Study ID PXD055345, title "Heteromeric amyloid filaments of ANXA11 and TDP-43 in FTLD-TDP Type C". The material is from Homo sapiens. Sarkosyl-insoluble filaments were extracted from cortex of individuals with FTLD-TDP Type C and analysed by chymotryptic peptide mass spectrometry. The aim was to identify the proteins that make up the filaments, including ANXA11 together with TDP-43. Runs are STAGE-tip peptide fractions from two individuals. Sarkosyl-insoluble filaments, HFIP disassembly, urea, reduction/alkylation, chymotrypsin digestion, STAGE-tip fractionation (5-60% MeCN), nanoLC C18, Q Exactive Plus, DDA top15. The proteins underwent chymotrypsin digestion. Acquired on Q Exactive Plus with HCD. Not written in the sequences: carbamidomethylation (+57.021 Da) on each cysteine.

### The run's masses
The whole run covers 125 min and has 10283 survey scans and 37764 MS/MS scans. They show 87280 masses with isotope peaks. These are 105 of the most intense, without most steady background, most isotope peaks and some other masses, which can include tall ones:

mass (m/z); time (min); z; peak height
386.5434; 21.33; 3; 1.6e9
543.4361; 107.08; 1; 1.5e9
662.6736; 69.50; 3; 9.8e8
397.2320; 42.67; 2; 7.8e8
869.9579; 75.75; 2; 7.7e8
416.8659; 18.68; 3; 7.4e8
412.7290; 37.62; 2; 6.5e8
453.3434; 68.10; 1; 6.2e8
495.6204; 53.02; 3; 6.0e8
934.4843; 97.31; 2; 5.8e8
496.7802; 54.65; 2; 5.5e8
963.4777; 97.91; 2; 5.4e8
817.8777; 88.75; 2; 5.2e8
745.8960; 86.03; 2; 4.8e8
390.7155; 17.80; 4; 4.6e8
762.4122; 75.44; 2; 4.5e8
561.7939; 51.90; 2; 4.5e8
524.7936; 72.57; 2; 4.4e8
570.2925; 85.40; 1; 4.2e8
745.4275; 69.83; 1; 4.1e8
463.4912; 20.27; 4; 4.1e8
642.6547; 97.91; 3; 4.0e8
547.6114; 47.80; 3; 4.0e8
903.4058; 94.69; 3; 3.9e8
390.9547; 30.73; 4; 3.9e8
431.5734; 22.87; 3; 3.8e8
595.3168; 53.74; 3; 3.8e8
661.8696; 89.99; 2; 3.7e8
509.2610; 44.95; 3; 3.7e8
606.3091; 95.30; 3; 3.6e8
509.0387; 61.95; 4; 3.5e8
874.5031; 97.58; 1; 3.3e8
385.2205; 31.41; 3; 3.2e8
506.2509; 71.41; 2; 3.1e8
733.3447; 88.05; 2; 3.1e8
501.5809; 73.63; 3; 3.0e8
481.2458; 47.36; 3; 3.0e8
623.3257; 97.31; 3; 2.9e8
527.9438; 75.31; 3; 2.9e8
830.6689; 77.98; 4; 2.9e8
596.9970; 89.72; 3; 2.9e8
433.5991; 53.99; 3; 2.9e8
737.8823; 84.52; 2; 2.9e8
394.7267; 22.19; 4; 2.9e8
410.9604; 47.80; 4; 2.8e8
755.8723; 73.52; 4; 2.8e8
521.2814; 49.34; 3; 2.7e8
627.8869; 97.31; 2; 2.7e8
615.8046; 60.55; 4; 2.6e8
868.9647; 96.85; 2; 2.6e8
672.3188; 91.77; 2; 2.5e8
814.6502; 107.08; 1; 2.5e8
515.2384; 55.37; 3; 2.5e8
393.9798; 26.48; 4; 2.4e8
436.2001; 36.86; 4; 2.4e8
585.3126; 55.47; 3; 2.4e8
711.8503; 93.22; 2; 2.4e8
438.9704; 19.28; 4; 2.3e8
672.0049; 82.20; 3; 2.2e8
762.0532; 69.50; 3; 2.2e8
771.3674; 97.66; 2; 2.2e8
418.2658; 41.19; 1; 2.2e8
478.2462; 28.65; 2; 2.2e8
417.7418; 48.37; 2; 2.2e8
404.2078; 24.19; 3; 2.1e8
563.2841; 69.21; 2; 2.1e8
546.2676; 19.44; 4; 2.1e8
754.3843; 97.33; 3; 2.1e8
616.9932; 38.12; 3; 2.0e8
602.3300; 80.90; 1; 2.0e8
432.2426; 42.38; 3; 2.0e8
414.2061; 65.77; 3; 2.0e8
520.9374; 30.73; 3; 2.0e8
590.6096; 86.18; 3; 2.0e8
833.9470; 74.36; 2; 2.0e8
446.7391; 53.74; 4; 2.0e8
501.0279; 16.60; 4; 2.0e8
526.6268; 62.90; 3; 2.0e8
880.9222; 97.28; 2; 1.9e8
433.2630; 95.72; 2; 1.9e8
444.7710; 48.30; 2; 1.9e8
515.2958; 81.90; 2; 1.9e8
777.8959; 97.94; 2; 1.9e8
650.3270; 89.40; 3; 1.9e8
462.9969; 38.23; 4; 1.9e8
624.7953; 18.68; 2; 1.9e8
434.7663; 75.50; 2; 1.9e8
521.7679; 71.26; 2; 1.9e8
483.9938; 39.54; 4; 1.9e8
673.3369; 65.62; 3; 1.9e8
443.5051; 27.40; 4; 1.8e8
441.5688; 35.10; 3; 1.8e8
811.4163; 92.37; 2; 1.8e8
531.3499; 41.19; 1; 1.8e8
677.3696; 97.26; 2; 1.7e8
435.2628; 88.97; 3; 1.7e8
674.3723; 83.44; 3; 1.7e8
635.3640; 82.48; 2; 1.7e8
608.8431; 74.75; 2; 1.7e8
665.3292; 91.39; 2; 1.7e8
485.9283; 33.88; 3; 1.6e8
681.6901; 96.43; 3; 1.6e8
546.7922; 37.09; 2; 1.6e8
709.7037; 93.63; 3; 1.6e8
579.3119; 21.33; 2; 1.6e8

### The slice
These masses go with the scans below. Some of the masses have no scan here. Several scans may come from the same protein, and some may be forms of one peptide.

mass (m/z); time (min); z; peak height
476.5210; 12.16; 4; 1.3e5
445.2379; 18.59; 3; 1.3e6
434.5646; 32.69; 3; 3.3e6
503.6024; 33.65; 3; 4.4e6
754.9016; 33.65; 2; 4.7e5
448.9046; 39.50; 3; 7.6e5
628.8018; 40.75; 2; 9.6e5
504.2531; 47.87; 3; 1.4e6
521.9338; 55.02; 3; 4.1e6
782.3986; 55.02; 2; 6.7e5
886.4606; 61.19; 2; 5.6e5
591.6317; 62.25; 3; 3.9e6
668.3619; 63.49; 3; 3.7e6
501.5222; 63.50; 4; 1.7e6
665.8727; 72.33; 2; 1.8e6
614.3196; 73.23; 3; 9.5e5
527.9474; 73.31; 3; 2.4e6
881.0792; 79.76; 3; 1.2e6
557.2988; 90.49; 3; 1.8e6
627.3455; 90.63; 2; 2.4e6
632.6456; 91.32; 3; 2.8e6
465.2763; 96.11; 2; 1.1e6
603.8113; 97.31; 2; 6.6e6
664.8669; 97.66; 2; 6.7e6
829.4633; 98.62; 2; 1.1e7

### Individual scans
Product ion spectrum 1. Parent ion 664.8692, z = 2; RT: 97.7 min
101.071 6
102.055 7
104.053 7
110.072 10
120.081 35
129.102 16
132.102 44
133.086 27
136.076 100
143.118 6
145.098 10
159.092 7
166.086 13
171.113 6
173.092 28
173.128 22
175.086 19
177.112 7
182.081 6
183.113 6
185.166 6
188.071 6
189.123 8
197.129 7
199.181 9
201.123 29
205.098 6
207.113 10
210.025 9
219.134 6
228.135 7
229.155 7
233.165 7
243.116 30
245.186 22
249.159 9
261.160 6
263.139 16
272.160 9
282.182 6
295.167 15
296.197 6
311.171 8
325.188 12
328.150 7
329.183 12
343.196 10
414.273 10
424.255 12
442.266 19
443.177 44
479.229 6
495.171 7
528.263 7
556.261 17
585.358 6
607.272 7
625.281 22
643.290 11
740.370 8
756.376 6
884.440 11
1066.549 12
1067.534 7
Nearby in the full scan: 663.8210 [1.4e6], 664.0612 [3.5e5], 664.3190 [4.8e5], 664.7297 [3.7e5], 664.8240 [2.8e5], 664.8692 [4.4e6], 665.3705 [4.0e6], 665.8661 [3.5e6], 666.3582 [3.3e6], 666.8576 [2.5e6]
Peak labels: 132.102 [y1+], 245.186 [y2+], 173.092 [b2+], 272.160 [b3+], 329.183 [b4+], 442.266 [b5+], 884.440 [b9+], 311.171 [b4-H2O+], 424.255 [b5-H2O+], 1066.549 [b11-H2O+], 145.098 [a2+], 414.273 [a5+], 228.135 [internal AVG], 328.150 [internal PTE], 443.177 [internal PTED], 556.261 [internal PTEDI], 643.290 [internal PTEDIS], 102.055 [immonium E]
Likeliest peptide: TAVGLPTEDISLL, probability 99%
Source protein: Excitatory amino acid transporter 2 (SLC1A2, P43004)

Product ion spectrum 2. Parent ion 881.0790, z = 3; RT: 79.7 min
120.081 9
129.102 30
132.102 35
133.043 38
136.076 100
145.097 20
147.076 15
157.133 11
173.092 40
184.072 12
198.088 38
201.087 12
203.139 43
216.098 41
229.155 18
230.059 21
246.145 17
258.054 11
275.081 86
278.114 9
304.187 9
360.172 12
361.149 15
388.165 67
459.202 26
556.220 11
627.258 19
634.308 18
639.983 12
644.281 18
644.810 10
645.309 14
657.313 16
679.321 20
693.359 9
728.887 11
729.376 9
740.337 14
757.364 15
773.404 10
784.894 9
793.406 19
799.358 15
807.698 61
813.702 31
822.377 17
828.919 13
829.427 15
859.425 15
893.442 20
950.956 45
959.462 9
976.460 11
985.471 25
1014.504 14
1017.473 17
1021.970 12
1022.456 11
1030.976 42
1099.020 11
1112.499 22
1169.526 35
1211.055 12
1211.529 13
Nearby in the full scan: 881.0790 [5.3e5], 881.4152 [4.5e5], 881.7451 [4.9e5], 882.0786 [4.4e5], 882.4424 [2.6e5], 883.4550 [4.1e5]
Peak labels: 132.102 [y1+], 203.139 [y2+], 304.187 [y3+], 275.081 [b2+], 388.165 [b3+], 459.202 [b4+], 644.281 [b6+], 757.364 [b7+], 1014.504 [b9+], 693.359 [b13++], 728.887 [b14++], 793.406 [b15++], 828.919 [b16++], 893.442 [b17++], 950.956 [b18++], 1030.976 [b19++], 1112.499 [b20++], 1169.526 [b21++], 258.054 [b2-NH3+], 556.220 [b5-NH3+], 627.258 [b6-NH3+], 740.337 [b7-NH3+], 784.894 [b15-NH3++], 1021.970 [b19-H2O++], 1022.456 [b19-NH3++], 1211.055 [b22-H2O++], 1211.529 [b22-NH3++], 133.043 [a1+], 360.172 [a3+], 729.376 [a7+], 145.097 [internal TA-CO], 173.092 [internal TA], 198.088 [internal NT-H2O], 201.087 [internal AE], 216.098 [internal NT], 278.114 [internal YN], 136.076 [immonium Y], 829.427 [b16++ iso1]
Likeliest peptide: CNLANALKEKGSVAEAEDCYNTAL, probability 99%
Source protein: UDP-N-acetylglucosamine--peptide N-acetylglucosaminyltransferase 110 kDa subunit (OGT, O15294)

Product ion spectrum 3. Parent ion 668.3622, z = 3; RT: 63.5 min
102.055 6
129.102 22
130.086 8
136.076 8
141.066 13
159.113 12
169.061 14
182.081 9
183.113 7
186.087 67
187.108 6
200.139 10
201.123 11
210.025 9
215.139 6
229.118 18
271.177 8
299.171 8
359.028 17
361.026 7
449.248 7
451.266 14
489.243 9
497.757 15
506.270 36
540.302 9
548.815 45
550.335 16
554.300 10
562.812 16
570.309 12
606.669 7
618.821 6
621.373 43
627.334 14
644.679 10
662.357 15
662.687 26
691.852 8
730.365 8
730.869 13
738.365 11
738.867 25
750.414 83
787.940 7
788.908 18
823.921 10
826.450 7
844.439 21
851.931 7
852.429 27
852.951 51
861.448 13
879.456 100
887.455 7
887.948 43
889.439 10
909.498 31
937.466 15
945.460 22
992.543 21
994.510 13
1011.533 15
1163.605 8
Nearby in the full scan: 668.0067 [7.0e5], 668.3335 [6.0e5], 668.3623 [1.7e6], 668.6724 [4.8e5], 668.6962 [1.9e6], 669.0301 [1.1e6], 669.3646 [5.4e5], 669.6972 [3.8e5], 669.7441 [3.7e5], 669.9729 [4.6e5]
Peak labels: 182.081 [y1+], 451.266 [y3+], 550.335 [y4+], 621.373 [y5+], 750.414 [y6+], 879.456 [y7+], 992.543 [y8+], 1163.605 [y10+], 788.908 [y13++], 852.951 [y14++], 909.498 [y15++], 606.669 [y15+++], 644.679 [y16+++], 186.087 [b2+], 299.171 [b3+], 449.248 [b8++], 1011.533 [b9+], 506.270 [b9++], 562.812 [b10++], 627.334 [b11++], 691.852 [b12++], 861.448 [y7-H2O+], 844.439 [y14-NH3++], 169.061 [b2-NH3+], 994.510 [b9-NH3+], 497.757 [b9-NH3++], 554.300 [b10-NH3++], 618.821 [b11-NH3++], 271.177 [a3+], 662.357 [prec-H2O+++], 662.687 [prec-NH3+++], 102.055 [immonium E], 136.076 [immonium Y]
Likeliest peptide: ANIKREQGNIEEAVRLY, probability 99%
Source protein: UDP-N-acetylglucosamine--peptide N-acetylglucosaminyltransferase 110 kDa subunit (OGT, O15294)

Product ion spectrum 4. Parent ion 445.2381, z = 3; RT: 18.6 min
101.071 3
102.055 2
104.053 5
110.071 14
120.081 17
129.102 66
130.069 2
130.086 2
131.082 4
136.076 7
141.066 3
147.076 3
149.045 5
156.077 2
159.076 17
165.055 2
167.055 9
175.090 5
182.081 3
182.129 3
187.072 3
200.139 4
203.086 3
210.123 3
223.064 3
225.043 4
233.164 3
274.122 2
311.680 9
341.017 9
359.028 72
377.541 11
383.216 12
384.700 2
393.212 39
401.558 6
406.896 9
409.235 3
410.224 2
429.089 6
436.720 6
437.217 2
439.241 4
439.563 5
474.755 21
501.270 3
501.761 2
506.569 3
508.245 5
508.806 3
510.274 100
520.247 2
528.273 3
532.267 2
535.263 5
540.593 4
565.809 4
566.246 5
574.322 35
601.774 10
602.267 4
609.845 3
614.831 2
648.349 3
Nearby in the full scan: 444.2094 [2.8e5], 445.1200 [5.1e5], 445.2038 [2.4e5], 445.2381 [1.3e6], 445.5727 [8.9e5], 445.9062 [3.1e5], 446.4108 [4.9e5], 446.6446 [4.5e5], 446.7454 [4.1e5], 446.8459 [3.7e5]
Peak labels: 535.263 [y5+], 648.349 [y6+], 474.755 [y9++], 510.274 [y10++], 574.322 [y11++], 383.216 [y11+++], 609.845 [y12++], 406.896 [y12+++], 187.072 [b2+], 203.086 [y2-H2O+], 501.270 [y10-H2O++], 501.761 [y10-NH3++], 565.809 [y11-NH3++], 159.076 [a2+], 439.563 [prec-NH3+++], 104.053 [immonium M]
Likeliest peptide: DAKASGRLGTRAM, probability 99%
Source protein: Excitatory amino acid transporter 2 (SLC1A2, P43004)

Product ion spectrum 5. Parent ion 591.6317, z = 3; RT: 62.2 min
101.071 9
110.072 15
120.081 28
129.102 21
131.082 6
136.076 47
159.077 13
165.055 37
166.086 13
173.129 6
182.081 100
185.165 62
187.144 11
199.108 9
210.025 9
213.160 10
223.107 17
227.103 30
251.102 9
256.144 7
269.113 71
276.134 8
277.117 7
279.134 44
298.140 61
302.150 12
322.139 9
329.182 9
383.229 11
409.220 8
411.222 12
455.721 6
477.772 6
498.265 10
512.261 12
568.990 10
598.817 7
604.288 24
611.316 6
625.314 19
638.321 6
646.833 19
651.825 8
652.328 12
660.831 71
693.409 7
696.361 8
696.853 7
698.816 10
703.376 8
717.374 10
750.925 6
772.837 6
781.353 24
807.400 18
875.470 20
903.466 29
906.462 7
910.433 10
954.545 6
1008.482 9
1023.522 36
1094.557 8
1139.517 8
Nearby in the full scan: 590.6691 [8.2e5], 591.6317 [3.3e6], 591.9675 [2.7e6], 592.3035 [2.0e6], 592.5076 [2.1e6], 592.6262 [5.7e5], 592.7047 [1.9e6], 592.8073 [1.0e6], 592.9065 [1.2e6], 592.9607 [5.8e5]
Peak labels: 182.081 [y1+], 269.113 [y2+], 159.077 [b2+], 409.220 [b4+], 910.433 [b9+], 455.721 [b9++], 1023.522 [b10+], 512.261 [b10++], 625.314 [b12++], 660.831 [b13++], 717.374 [b14++], 251.102 [y2-H2O+], 322.139 [y3-H2O+], 651.825 [b13-H2O++], 131.082 [a2+], 298.140 [internal PEA], 411.222 [internal IPEA], 110.072 [immonium H], 136.076 [immonium Y], 652.328 [b13-H2O++ iso1]
Likeliest peptide: ASIHKDSGNIPEAIASY, probability 99%
Source protein: UDP-N-acetylglucosamine--peptide N-acetylglucosaminyltransferase 110 kDa subunit (OGT, O15294)

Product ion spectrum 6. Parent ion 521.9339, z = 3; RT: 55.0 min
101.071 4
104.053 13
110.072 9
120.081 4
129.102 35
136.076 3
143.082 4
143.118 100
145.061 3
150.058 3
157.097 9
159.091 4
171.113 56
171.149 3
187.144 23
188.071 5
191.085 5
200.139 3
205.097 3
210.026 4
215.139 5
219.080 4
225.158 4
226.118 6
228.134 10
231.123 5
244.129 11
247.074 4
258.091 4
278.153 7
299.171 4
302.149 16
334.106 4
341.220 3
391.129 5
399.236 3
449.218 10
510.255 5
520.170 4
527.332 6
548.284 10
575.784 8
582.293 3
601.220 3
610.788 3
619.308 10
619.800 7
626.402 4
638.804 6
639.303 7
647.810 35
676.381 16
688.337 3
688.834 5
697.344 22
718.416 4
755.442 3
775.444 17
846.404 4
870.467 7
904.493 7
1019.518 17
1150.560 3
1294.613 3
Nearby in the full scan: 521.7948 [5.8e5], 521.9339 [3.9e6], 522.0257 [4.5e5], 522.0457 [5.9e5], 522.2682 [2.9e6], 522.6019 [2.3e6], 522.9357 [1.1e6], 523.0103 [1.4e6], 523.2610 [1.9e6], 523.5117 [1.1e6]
Peak labels: 150.058 [y1+], 278.153 [y2+], 449.218 [y4+], 548.284 [y5+], 676.381 [y6+], 775.444 [y7+], 904.493 [y8+], 1019.518 [y9+], 1150.560 [y10+], 575.784 [y10++], 1294.613 [y12+], 647.810 [y12++], 697.344 [y13++], 171.113 [b2+], 610.788 [y11-NH3++], 638.804 [y12-H2O++], 688.337 [y13-H2O++], 688.834 [y13-NH3++], 143.118 [a2+], 129.102 [internal VG-CO], 145.061 [internal GS], 157.097 [internal VG], 191.085 [internal SM-CO], 219.080 [internal SM], 226.118 [internal VGS-H2O], 244.129 [internal VGS], 247.074 [internal MD], 334.106 [internal SMD], 391.129 [internal GSMD], 399.236 [internal KVGN], 104.053 [immonium M], 639.303 [y12-H2O++ iso1]
Likeliest peptide: AVVGSMDEVKVGNKM, probability 99%
Source protein: Septin-10 (SEPTIN10, Q9P0V9)

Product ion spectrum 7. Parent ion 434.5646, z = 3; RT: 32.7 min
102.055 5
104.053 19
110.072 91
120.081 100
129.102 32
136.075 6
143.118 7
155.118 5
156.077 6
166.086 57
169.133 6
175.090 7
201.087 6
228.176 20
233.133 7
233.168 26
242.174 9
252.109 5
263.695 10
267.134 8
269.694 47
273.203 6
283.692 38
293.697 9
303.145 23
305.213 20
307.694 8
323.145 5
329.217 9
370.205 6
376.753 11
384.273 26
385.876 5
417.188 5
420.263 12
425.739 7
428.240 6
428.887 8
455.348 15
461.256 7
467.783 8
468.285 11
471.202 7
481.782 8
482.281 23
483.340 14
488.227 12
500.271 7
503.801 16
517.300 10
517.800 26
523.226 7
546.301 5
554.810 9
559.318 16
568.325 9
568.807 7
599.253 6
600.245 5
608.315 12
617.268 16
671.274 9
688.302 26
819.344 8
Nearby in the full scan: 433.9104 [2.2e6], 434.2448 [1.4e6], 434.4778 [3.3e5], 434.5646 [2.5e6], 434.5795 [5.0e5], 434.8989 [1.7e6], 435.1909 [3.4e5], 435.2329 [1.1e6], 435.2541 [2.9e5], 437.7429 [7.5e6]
Peak labels: 166.086 [y1+], 303.145 [y2+], 417.188 [y3+], 488.227 [y4+], 617.268 [y5+], 688.302 [y6+], 819.344 [y7+], 384.273 [b3+], 483.340 [b4+], 242.174 [b4++], 307.694 [b5++], 500.271 [b9++], 568.807 [b10++], 471.202 [y4-NH3+], 599.253 [y5-H2O+], 600.245 [y5-NH3+], 671.274 [y6-NH3+], 120.081 [b2-NH3++], 233.168 [b4-H2O++], 455.348 [a4+], 428.887 [prec-NH3+++], 201.087 [internal AE], 252.109 [internal NH], 323.145 [internal ANH], 102.055 [immonium E], 104.053 [immonium M], 110.072 [immonium H]
Likeliest peptide: RVKVMAEANHF, probability 99%
Source protein: UDP-N-acetylglucosamine--peptide N-acetylglucosaminyltransferase 110 kDa subunit (OGT, O15294)

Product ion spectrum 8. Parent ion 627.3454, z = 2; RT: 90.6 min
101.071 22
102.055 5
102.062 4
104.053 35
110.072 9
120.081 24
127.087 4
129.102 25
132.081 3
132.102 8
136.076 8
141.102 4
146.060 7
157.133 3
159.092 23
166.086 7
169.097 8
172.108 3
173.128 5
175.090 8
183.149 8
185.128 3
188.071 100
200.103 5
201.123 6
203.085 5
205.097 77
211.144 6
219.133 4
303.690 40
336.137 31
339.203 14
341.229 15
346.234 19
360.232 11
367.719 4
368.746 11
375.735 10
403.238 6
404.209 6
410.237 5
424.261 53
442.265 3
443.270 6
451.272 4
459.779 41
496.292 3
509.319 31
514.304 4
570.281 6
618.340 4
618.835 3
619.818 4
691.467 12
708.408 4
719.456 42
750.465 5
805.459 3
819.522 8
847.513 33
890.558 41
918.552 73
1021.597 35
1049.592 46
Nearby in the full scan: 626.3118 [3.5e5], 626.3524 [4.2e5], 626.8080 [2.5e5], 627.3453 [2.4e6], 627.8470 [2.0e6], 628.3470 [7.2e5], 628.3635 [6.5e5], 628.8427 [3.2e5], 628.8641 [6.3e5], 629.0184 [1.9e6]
Peak labels: 205.097 [y1+], 336.137 [y2+], 185.128 [b2+], 341.229 [b3+], 509.319 [b5+], 303.690 [b6++], 719.456 [b7+], 360.232 [b7++], 847.513 [b8+], 424.261 [b8++], 918.552 [b9+], 459.779 [b9++], 1049.592 [b10+], 157.133 [a2+], 819.522 [a8+], 890.558 [a9+], 1021.597 [a10+], 618.340 [prec-H2O++], 618.835 [prec-NH3++], 141.102 [internal PA-CO], 169.097 [internal PA], 172.108 [internal QA-CO], 175.090 [internal AM-CO], 183.149 [internal PI-CO], 200.103 [internal QA], 203.085 [internal AM], 211.144 [internal PI], 339.203 [internal PIQ], 410.237 [internal APIQ], 101.071 [immonium Q], 104.053 [immonium M], 159.092 [immonium W]
Likeliest peptide: ALRPAPIQAMW, probability 99%
Source protein: UDP-N-acetylglucosamine--peptide N-acetylglucosaminyltransferase 110 kDa subunit (OGT, O15294)

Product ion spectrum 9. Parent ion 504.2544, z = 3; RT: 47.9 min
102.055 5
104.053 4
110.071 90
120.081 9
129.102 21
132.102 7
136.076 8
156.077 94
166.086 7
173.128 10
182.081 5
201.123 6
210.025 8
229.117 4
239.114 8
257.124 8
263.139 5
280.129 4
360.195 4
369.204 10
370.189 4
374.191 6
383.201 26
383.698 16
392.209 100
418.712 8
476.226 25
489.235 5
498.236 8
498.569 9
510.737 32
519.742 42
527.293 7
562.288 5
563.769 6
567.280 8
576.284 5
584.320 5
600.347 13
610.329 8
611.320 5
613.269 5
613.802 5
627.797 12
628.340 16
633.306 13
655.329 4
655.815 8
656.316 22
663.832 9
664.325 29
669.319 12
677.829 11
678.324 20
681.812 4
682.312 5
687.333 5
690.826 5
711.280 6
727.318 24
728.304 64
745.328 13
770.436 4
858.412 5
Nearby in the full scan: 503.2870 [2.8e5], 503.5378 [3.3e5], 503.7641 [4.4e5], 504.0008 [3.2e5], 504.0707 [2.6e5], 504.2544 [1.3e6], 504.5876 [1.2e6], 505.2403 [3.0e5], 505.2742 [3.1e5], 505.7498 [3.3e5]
Peak labels: 132.102 [y1+], 677.829 [y12++], 418.712 [b7++], 476.226 [b8++], 519.742 [b9++], 576.284 [b10++], 633.306 [b11++], 229.117 [y2-NH3+], 374.191 [b6-H2O++], 510.737 [b9-H2O++], 567.280 [b10-H2O++], 681.812 [b12-NH3++], 110.071 [immonium H], 682.312 [b12-NH3++ iso1]
Likeliest peptide: RLCPTHADSLNNL, probability 99%
Source protein: UDP-N-acetylglucosamine--peptide N-acetylglucosaminyltransferase 110 kDa subunit (OGT, O15294)

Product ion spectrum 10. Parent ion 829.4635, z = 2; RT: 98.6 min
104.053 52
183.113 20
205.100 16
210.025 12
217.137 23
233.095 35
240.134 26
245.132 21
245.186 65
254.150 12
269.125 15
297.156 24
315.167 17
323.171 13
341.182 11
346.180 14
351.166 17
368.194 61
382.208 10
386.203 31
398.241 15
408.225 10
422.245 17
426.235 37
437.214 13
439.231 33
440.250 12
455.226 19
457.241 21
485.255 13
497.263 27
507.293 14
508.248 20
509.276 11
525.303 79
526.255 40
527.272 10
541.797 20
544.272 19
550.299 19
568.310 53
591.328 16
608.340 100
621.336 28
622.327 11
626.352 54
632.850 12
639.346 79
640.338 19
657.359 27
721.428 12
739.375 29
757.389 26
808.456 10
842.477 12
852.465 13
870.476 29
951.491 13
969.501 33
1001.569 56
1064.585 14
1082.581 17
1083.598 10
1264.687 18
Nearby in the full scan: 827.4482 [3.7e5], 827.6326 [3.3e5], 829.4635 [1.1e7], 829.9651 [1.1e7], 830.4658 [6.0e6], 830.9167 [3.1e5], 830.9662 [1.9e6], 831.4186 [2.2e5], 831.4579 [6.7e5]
Peak labels: 245.186 [y2+], 1001.569 [y10+], 315.167 [b4+], 386.203 [b5+], 457.241 [b6+], 544.272 [b7+], 657.359 [b8+], 969.501 [b12+], 1082.581 [b13+], 240.134 [b3-H2O+], 297.156 [b4-H2O+], 368.194 [b5-H2O+], 439.231 [b6-H2O+], 639.346 [b8-H2O+], 951.491 [b12-H2O+], 1264.687 [b15-H2O+], 346.180 [internal TML], 426.235 [internal PSAGL], 525.303 [internal PSAGLV], 104.053 [immonium M]
Likeliest peptide: ASVGAASIPSAGLVTMLL, probability 90%
Source protein: Excitatory amino acid transporter 2 (SLC1A2, P43004)

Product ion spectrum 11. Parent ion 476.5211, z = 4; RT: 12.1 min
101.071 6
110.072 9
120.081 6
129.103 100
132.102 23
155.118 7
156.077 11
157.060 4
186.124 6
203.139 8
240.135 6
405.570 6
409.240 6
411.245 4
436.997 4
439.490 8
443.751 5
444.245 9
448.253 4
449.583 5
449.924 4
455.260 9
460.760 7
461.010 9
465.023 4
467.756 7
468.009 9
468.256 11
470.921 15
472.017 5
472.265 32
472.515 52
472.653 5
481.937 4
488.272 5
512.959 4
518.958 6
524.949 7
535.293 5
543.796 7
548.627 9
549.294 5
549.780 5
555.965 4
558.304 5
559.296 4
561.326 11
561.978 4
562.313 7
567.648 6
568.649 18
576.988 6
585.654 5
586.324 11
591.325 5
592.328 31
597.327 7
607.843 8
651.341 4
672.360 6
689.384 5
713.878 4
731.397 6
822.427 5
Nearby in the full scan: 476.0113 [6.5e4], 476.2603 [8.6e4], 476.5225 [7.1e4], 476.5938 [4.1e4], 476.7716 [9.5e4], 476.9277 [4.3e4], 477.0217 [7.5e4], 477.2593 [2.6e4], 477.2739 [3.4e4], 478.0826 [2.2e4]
Peak labels: 132.102 [y1+], 203.139 [y2+], 561.326 [y5+], 689.384 [y6+], 409.240 [y7++], 731.397 [y13++], 568.649 [y16+++], 592.328 [y17+++], 443.751 [b9++], 543.796 [b11++], 607.843 [b12++], 405.570 [b12+++], 448.253 [b13+++], 481.937 [b14+++], 567.648 [b16+++], 591.325 [b17+++], 672.360 [y6-NH3+], 240.135 [b3-NH3+], 120.081 [b3-H2O++], 535.293 [b11-NH3++], 713.878 [b14-NH3++], 472.017 [prec-H2O++++], 472.265 [prec-NH3++++], 101.071 [immonium Q], 472.515 [prec-NH3++++ iso1]
Likeliest peptide: KAGGKSTKQAEKQTKEAL, probability 99%
Source protein: ATP-binding cassette sub-family F member 1 (ABCF1, Q8NE71)

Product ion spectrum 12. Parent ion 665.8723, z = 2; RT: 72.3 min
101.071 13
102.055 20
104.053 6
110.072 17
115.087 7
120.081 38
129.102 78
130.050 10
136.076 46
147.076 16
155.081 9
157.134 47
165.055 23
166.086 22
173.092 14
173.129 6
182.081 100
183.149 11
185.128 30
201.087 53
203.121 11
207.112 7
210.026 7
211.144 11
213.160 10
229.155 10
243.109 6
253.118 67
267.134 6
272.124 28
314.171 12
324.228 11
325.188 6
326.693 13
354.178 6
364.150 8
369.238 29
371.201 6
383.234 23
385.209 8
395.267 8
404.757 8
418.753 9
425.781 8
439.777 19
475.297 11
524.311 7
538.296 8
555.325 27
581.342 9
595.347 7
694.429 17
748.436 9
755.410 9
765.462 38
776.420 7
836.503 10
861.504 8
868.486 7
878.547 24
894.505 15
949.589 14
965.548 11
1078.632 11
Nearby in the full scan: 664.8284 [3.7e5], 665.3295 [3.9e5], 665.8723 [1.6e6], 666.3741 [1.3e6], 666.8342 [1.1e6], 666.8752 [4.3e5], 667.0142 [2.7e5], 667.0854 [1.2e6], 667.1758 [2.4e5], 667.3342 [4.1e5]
Peak labels: 182.081 [y1+], 253.118 [y2+], 776.420 [y7+], 185.128 [b2+], 555.325 [b5+], 326.693 [b6++], 765.462 [b7+], 383.234 [b7++], 878.547 [b8+], 439.777 [b8++], 949.589 [b9+], 475.297 [b9++], 1078.632 [b10+], 364.150 [y3-H2O+], 538.296 [b5-NH3+], 748.436 [b7-NH3+], 157.134 [a2+], 173.092 [internal AE-CO], 183.149 [internal PL-CO], 201.087 [internal AE], 211.144 [internal PL], 243.109 [internal QN], 272.124 [internal AEA], 314.171 [internal LAE], 324.228 [internal PLL], 325.188 [internal NPL], 371.201 [internal KQN], 385.209 [internal LAEA], 395.267 [internal PLLA], 524.311 [internal PLLAE], 595.347 [internal PLLAEA], 101.071 [immonium Q], 102.055 [immonium E], 136.076 [immonium Y]
Likeliest peptide: AIKQNPLLAEAY, probability 99%
Source protein: UDP-N-acetylglucosamine--peptide N-acetylglucosaminyltransferase 110 kDa subunit (OGT, O15294)

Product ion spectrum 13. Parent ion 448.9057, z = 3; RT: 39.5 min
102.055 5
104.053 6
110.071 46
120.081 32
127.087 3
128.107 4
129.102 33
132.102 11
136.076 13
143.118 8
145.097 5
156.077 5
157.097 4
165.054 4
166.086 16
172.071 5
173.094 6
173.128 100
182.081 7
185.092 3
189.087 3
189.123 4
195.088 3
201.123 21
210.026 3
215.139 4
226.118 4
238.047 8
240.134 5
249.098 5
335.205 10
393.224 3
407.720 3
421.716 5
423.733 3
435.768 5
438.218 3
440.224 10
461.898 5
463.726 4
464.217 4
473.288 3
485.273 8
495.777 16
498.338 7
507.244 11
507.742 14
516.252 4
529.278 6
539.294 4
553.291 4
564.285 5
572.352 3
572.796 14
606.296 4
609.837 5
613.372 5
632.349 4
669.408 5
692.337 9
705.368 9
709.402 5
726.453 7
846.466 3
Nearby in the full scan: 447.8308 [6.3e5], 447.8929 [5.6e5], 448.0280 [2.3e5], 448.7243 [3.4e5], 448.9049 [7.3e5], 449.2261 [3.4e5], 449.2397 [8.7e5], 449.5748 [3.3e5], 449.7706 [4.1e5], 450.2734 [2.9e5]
Peak labels: 132.102 [y1+], 440.224 [y4+], 539.294 [y5+], 709.402 [y7+], 846.466 [y8+], 423.733 [y8++], 529.278 [y10++], 572.796 [y11++], 201.123 [b2+], 564.285 [y11-NH3++], 173.128 [a2+], 393.224 [internal VVHG], 110.071 [immonium H]
Likeliest peptide: SLSPNHAVVHGNL, probability 98%
Source protein: UDP-N-acetylglucosamine--peptide N-acetylglucosaminyltransferase 110 kDa subunit (OGT, O15294)

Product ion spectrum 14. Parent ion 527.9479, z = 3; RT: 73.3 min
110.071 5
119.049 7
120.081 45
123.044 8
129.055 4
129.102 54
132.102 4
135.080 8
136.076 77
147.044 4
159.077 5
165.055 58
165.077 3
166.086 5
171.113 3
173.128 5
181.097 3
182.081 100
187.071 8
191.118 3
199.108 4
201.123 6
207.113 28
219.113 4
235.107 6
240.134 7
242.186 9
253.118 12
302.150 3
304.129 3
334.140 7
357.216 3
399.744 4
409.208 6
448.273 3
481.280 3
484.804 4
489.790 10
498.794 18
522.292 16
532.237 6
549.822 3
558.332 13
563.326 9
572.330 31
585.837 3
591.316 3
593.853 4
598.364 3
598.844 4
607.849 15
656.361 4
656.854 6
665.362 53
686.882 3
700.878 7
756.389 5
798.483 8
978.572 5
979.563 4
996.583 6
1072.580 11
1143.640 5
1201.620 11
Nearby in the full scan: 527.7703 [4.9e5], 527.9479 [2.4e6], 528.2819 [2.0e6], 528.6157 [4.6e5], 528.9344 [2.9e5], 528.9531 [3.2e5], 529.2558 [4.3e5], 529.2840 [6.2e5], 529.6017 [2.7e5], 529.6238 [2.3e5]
Peak labels: 182.081 [y1+], 253.118 [y2+], 598.364 [b5+], 798.483 [b7+], 399.744 [b7++], 448.273 [b8++], 996.583 [b9+], 498.794 [b9++], 572.330 [b10++], 607.849 [b11++], 665.362 [b12++], 700.878 [b13++], 235.107 [y2-H2O+], 240.134 [b2-H2O+], 978.572 [b9-H2O+], 979.563 [b9-NH3+], 489.790 [b9-H2O++], 563.326 [b10-H2O++], 598.844 [b11-H2O++], 656.361 [b12-H2O++], 656.854 [b12-NH3++], 159.077 [internal AD-CO], 171.113 [internal PT-CO], 173.128 [internal IS-CO], 181.097 [internal PT-H2O], 187.071 [internal AD], 191.118 [internal FA-CO], 199.108 [internal PT], 201.123 [internal IS], 219.113 [internal FA], 334.140 [internal FAD], 532.237 [internal PTFAD], 120.081 [immonium F], 136.076 [immonium Y]
Likeliest peptide: KEAIRISPTFADAY, probability 99%
Source protein: UDP-N-acetylglucosamine--peptide N-acetylglucosaminyltransferase 110 kDa subunit (OGT, O15294)

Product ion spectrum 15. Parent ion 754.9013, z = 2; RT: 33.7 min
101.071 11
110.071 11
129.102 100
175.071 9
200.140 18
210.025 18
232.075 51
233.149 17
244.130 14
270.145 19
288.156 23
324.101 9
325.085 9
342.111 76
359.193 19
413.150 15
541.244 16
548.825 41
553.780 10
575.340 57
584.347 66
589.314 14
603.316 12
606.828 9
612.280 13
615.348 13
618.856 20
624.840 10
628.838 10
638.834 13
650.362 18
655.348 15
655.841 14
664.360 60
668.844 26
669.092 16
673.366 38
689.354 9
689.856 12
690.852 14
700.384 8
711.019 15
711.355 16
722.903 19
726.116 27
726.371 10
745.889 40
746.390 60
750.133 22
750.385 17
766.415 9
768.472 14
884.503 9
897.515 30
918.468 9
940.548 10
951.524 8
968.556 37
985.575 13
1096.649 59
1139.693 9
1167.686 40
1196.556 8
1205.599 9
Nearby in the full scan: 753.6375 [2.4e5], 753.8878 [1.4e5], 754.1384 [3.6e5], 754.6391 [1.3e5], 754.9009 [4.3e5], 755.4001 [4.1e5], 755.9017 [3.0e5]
Peak labels: 342.111 [y2+], 413.150 [y3+], 541.244 [y4+], 612.280 [y5+], 690.852 [y12++], 200.140 [b2+], 768.472 [b7+], 897.515 [b8+], 968.556 [b9+], 1096.649 [b10+], 548.825 [b10++], 1167.686 [b11+], 584.347 [b11++], 664.360 [b12++], 324.101 [y2-H2O+], 951.524 [b9-NH3+], 575.340 [b11-H2O++], 655.348 [b12-H2O++], 655.841 [b12-NH3++], 1139.693 [a11+], 745.889 [prec-H2O++], 746.390 [prec-NH3++], 232.075 [internal AC]
Likeliest peptide: KALGRLEEAKACY, probability 99%
Source protein: UDP-N-acetylglucosamine--peptide N-acetylglucosaminyltransferase 110 kDa subunit (OGT, O15294)

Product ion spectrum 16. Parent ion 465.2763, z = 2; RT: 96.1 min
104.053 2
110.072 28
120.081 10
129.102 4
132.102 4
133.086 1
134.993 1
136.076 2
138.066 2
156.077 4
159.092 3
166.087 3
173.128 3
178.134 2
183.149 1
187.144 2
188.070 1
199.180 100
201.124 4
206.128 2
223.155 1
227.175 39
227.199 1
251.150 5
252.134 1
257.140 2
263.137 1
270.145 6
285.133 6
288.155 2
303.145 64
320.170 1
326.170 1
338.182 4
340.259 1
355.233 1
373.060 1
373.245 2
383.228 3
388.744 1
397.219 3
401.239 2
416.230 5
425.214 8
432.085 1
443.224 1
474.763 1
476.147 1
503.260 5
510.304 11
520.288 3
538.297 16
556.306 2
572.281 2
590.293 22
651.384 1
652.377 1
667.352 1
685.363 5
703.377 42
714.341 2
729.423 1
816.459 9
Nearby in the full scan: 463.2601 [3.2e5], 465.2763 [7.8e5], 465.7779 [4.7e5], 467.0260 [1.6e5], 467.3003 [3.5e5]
Peak labels: 166.087 [y1+], 303.145 [y2+], 416.230 [y3+], 503.260 [y4+], 252.134 [y4++], 590.293 [y5+], 703.377 [y6+], 816.459 [y7+], 227.175 [b2+], 340.259 [b3+], 285.133 [y2-H2O+], 572.281 [y5-H2O+], 685.363 [y6-H2O+], 199.180 [a2+], 173.128 [internal LS-CO], 201.124 [internal LS], 223.155 [internal IH-CO], 251.150 [internal IH], 270.145 [internal LSS-H2O], 288.155 [internal LSS], 320.170 [internal SIH-H2O], 338.182 [internal SIH], 401.239 [internal LLSS], 425.214 [internal SSIH], 110.072 [immonium H], 120.081 [immonium F]
Likeliest peptide: LLLSSIHF, probability 98%
Source protein: UDP-N-acetylglucosamine--peptide N-acetylglucosaminyltransferase 110 kDa subunit (OGT, O15294)

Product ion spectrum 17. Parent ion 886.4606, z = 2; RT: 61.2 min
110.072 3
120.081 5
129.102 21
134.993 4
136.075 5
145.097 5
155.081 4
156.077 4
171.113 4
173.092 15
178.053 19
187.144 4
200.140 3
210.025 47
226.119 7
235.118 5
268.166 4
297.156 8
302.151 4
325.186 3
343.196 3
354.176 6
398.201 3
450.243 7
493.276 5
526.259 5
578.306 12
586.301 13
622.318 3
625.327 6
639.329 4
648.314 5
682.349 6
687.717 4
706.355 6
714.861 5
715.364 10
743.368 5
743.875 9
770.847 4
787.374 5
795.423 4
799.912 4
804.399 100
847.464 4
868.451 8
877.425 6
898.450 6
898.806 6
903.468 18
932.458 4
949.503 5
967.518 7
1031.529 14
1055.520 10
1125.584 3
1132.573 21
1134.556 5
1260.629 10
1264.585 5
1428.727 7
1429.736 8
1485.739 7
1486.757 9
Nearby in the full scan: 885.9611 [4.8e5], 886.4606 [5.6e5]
Peak labels: 450.243 [y3+], 578.306 [y4+], 804.399 [y6+], 903.468 [y7+], 1031.529 [y8+], 1132.573 [y9+], 1260.629 [y10+], 1428.727 [y12+], 714.861 [y12++], 1485.739 [y13+], 743.368 [y13++], 799.912 [y14++], 173.092 [b2+], 343.196 [b4+], 868.451 [b9+], 967.518 [b10+], 787.374 [y6-NH3+], 706.355 [y12-NH3++], 155.081 [b2-H2O+], 268.166 [b3-H2O+], 325.186 [b4-H2O+], 493.276 [b6-H2O+], 622.318 [b7-NH3+], 949.503 [b10-H2O+], 145.097 [a2+], 171.113 [internal LG], 226.119 [internal GPA], 297.156 [internal PAQ], 354.176 [internal GPAQ], 398.201 [internal PAQT], 526.259 [internal PAQTQ], 625.327 [internal PAQTQV], 120.081 [immonium F], 715.364 [y12++ iso1], 743.875 [y13++ iso1], 1429.736 [y12+ iso1]
Likeliest peptide: TALGPAQTQVPEQRQF at M+1, probability 99%
Source protein: E3 ubiquitin-protein ligase UBR2 (UBR2, Q8IWV8)

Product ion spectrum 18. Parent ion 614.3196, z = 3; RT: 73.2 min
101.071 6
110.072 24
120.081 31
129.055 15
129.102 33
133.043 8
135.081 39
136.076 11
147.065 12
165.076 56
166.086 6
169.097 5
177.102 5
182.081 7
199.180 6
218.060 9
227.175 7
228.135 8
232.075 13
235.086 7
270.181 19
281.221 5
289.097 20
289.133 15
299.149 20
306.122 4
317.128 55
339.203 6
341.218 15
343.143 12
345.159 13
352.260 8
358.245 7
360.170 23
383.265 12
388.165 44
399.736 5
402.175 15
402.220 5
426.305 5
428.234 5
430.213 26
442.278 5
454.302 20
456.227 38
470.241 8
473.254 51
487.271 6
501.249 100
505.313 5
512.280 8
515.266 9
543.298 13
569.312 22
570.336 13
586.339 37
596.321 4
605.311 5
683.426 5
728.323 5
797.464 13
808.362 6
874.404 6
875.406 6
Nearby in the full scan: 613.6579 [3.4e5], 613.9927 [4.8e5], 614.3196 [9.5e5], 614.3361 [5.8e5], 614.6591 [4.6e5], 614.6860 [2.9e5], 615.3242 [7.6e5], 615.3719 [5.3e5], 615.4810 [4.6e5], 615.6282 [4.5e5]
Peak labels: 728.323 [y7+], 442.278 [b4+], 570.336 [b5+], 683.426 [b6+], 797.464 [b7+], 101.071 [immonium Q], 110.072 [immonium H], 120.081 [immonium F]
Likeliest peptide: TRAIQINPAFADAHSN[Deamidated]L at M+1, probability 40% or TRAIQINPAFADAHSNL at M+2, probability 30%
Either deamidation, or the instrument picked a heavier isotope.
Source protein: UDP-N-acetylglucosamine--peptide N-acetylglucosaminyltransferase 110 kDa subunit (OGT, O15294), if the peptide is right

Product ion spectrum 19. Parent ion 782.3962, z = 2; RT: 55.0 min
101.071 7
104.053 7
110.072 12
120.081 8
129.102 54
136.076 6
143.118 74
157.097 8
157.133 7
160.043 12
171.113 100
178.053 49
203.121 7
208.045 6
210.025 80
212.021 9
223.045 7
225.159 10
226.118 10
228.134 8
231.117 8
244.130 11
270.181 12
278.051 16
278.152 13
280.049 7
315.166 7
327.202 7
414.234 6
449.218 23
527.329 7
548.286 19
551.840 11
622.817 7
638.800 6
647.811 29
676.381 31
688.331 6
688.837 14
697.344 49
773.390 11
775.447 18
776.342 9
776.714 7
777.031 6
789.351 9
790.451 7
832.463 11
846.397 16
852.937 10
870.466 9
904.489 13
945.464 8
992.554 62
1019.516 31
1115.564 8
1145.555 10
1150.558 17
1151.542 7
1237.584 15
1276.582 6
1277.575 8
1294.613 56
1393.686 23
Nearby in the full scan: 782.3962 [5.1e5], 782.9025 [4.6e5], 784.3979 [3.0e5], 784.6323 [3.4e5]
Same neutral mass as scan 6, in a different charge state and at about the same time. Recurring here: scan 6's y6+, y7+, y8+, y9+, y10+, y12+, y12++ and y13++.
Peak labels: 278.152 [y2+], 449.218 [y4+], 548.286 [y5+], 676.381 [y6+], 775.447 [y7+], 904.489 [y8+], 1019.516 [y9+], 1150.558 [y10+], 1237.584 [y11+], 1294.613 [y12+], 647.811 [y12++], 1393.686 [y13+], 697.344 [y13++], 171.113 [b2+], 270.181 [b3+], 327.202 [b4+], 414.234 [b5+], 789.351 [b8+], 1277.575 [y12-NH3+], 638.800 [y12-H2O++], 688.837 [y13-NH3++], 143.118 [a2+], 773.390 [prec-H2O++], 129.102 [internal VG-CO], 157.097 [internal VG], 226.118 [internal VGS-H2O], 244.130 [internal VGS], 104.053 [immonium M]
Likeliest peptide: AVVGSMDEVKVGNKM, probability 99%
Source protein: Septin-10 (SEPTIN10, Q9P0V9)

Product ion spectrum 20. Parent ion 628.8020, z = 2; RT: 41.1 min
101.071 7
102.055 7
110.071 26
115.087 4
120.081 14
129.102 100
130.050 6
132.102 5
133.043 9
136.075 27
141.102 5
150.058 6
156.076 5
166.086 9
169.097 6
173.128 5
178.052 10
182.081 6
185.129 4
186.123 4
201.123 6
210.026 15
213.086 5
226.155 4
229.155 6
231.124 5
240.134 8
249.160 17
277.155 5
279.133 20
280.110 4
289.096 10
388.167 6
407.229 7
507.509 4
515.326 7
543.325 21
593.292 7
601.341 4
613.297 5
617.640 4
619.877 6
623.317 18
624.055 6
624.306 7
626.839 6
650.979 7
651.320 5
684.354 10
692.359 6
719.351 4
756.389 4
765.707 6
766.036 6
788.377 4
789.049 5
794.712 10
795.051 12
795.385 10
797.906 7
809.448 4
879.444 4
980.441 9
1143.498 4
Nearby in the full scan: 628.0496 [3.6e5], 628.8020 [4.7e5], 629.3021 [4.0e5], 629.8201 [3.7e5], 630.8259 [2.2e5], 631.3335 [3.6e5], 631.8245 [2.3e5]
Peak labels: 182.081 [y1+], 279.133 [y2+], 407.229 [y3+], 593.292 [y5+], 692.359 [y6+], 980.441 [y8+], 277.155 [b2+], 249.160 [a2+], 101.071 [immonium Q], 102.055 [immonium E], 133.043 [immonium C(cam)], 136.075 [immonium Y]
Likeliest peptide: IYCQVGEKPY, probability 99%
Source protein: Thioredoxin domain-containing protein 17 (TXNDC17, Q9BRA2)

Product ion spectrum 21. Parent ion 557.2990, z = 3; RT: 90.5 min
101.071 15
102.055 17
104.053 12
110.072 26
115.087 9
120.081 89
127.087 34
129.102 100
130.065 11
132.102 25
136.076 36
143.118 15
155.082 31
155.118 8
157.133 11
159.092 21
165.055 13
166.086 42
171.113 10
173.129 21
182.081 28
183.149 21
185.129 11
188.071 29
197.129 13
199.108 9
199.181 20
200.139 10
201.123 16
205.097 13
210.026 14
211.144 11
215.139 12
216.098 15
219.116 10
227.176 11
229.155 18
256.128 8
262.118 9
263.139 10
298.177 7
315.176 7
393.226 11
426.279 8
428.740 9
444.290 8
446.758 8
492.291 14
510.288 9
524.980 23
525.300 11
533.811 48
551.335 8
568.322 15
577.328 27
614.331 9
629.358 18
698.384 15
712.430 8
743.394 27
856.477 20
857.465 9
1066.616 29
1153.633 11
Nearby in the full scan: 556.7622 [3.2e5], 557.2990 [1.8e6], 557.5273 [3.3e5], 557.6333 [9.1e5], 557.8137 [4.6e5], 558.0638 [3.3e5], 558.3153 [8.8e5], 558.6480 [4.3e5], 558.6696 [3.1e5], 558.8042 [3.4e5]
Peak labels: 166.086 [y1+], 393.226 [y3+], 492.291 [y4+], 629.358 [y5+], 315.176 [y5++], 743.394 [y6+], 856.477 [y7+], 428.740 [y7++], 1066.616 [y9+], 533.811 [y9++], 577.328 [y10++], 155.082 [b2+], 256.128 [b3+], 525.300 [y9-NH3++], 568.322 [y10-H2O++], 127.087 [a2+], 298.177 [internal SPI], 110.072 [immonium H], 120.081 [immonium F]
Likeliest peptide: GPTNFSPIINHVARF, probability 99%
Source protein: Copine-3 (CPNE3, O75131)

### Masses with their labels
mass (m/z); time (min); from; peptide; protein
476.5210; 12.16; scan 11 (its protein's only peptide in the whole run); KAGGKSTKQAEKQTKEAL; ABCF1 (rests on one peptide)
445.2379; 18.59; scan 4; DAKASGRLGTRAM; SLC1A2
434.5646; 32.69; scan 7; RVKVMAEANHF; OGT
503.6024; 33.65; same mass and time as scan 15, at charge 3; KALGRLEEAKACY; OGT
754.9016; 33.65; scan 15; KALGRLEEAKACY; OGT
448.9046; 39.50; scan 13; SLSPNHAVVHGNL; OGT
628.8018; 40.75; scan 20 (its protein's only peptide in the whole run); IYCQVGEKPY; TXNDC17 (rests on one peptide)
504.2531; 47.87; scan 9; RLCPTHADSLNNL; OGT
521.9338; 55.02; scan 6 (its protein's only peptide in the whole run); AVVGSMDEVKVGNKM; SEPTIN10 (rests on one peptide)
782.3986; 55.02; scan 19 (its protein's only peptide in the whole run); AVVGSMDEVKVGNKM; SEPTIN10 (rests on one peptide)
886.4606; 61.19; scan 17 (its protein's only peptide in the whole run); TALGPAQTQVPEQRQF at M+1; UBR2 (rests on one peptide)
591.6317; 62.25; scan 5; ASIHKDSGNIPEAIASY; OGT
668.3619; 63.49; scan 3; ANIKREQGNIEEAVRLY; OGT
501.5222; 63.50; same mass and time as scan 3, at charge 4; ANIKREQGNIEEAVRLY; OGT
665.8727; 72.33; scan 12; AIKQNPLLAEAY; OGT
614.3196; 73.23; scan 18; TRAIQINPAFADAHSN[Deamidated]L at M+1 (only a guess); OGT, if the peptide is right
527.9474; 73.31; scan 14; KEAIRISPTFADAY; OGT
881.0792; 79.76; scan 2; CNLANALKEKGSVAEAEDCYNTAL; OGT
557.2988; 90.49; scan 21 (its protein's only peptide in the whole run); GPTNFSPIINHVARF; CPNE3 (rests on one peptide)
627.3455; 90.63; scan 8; ALRPAPIQAMW; OGT
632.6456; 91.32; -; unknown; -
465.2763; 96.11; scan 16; LLLSSIHF; OGT
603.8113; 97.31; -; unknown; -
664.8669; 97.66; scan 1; TAVGLPTEDISLL; SLC1A2
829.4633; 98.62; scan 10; ASVGAASIPSAGLVTMLL; SLC1A2

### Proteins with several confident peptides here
- Scans 1, 4 and 10: 3 peptides of Excitatory amino acid transporter 2 (SLC1A2, P43004). These scans cover residues 109-121, 435-452 and 455-467 of its 574 residues.
- Scans 2, 3, 5, 7, 8, 9, 12, 13, 14, 15 and 16: 11 peptides of UDP-N-acetylglucosamine--peptide N-acetylglucosaminyltransferase 110 kDa subunit (OGT, O15294). These scans cover residues 59-66, 81-92, 168-180, 253-265, 297-350, 385-398, 436-452, 602-612 and 652-662 of its 1046 residues. Scan 18 may belong here too.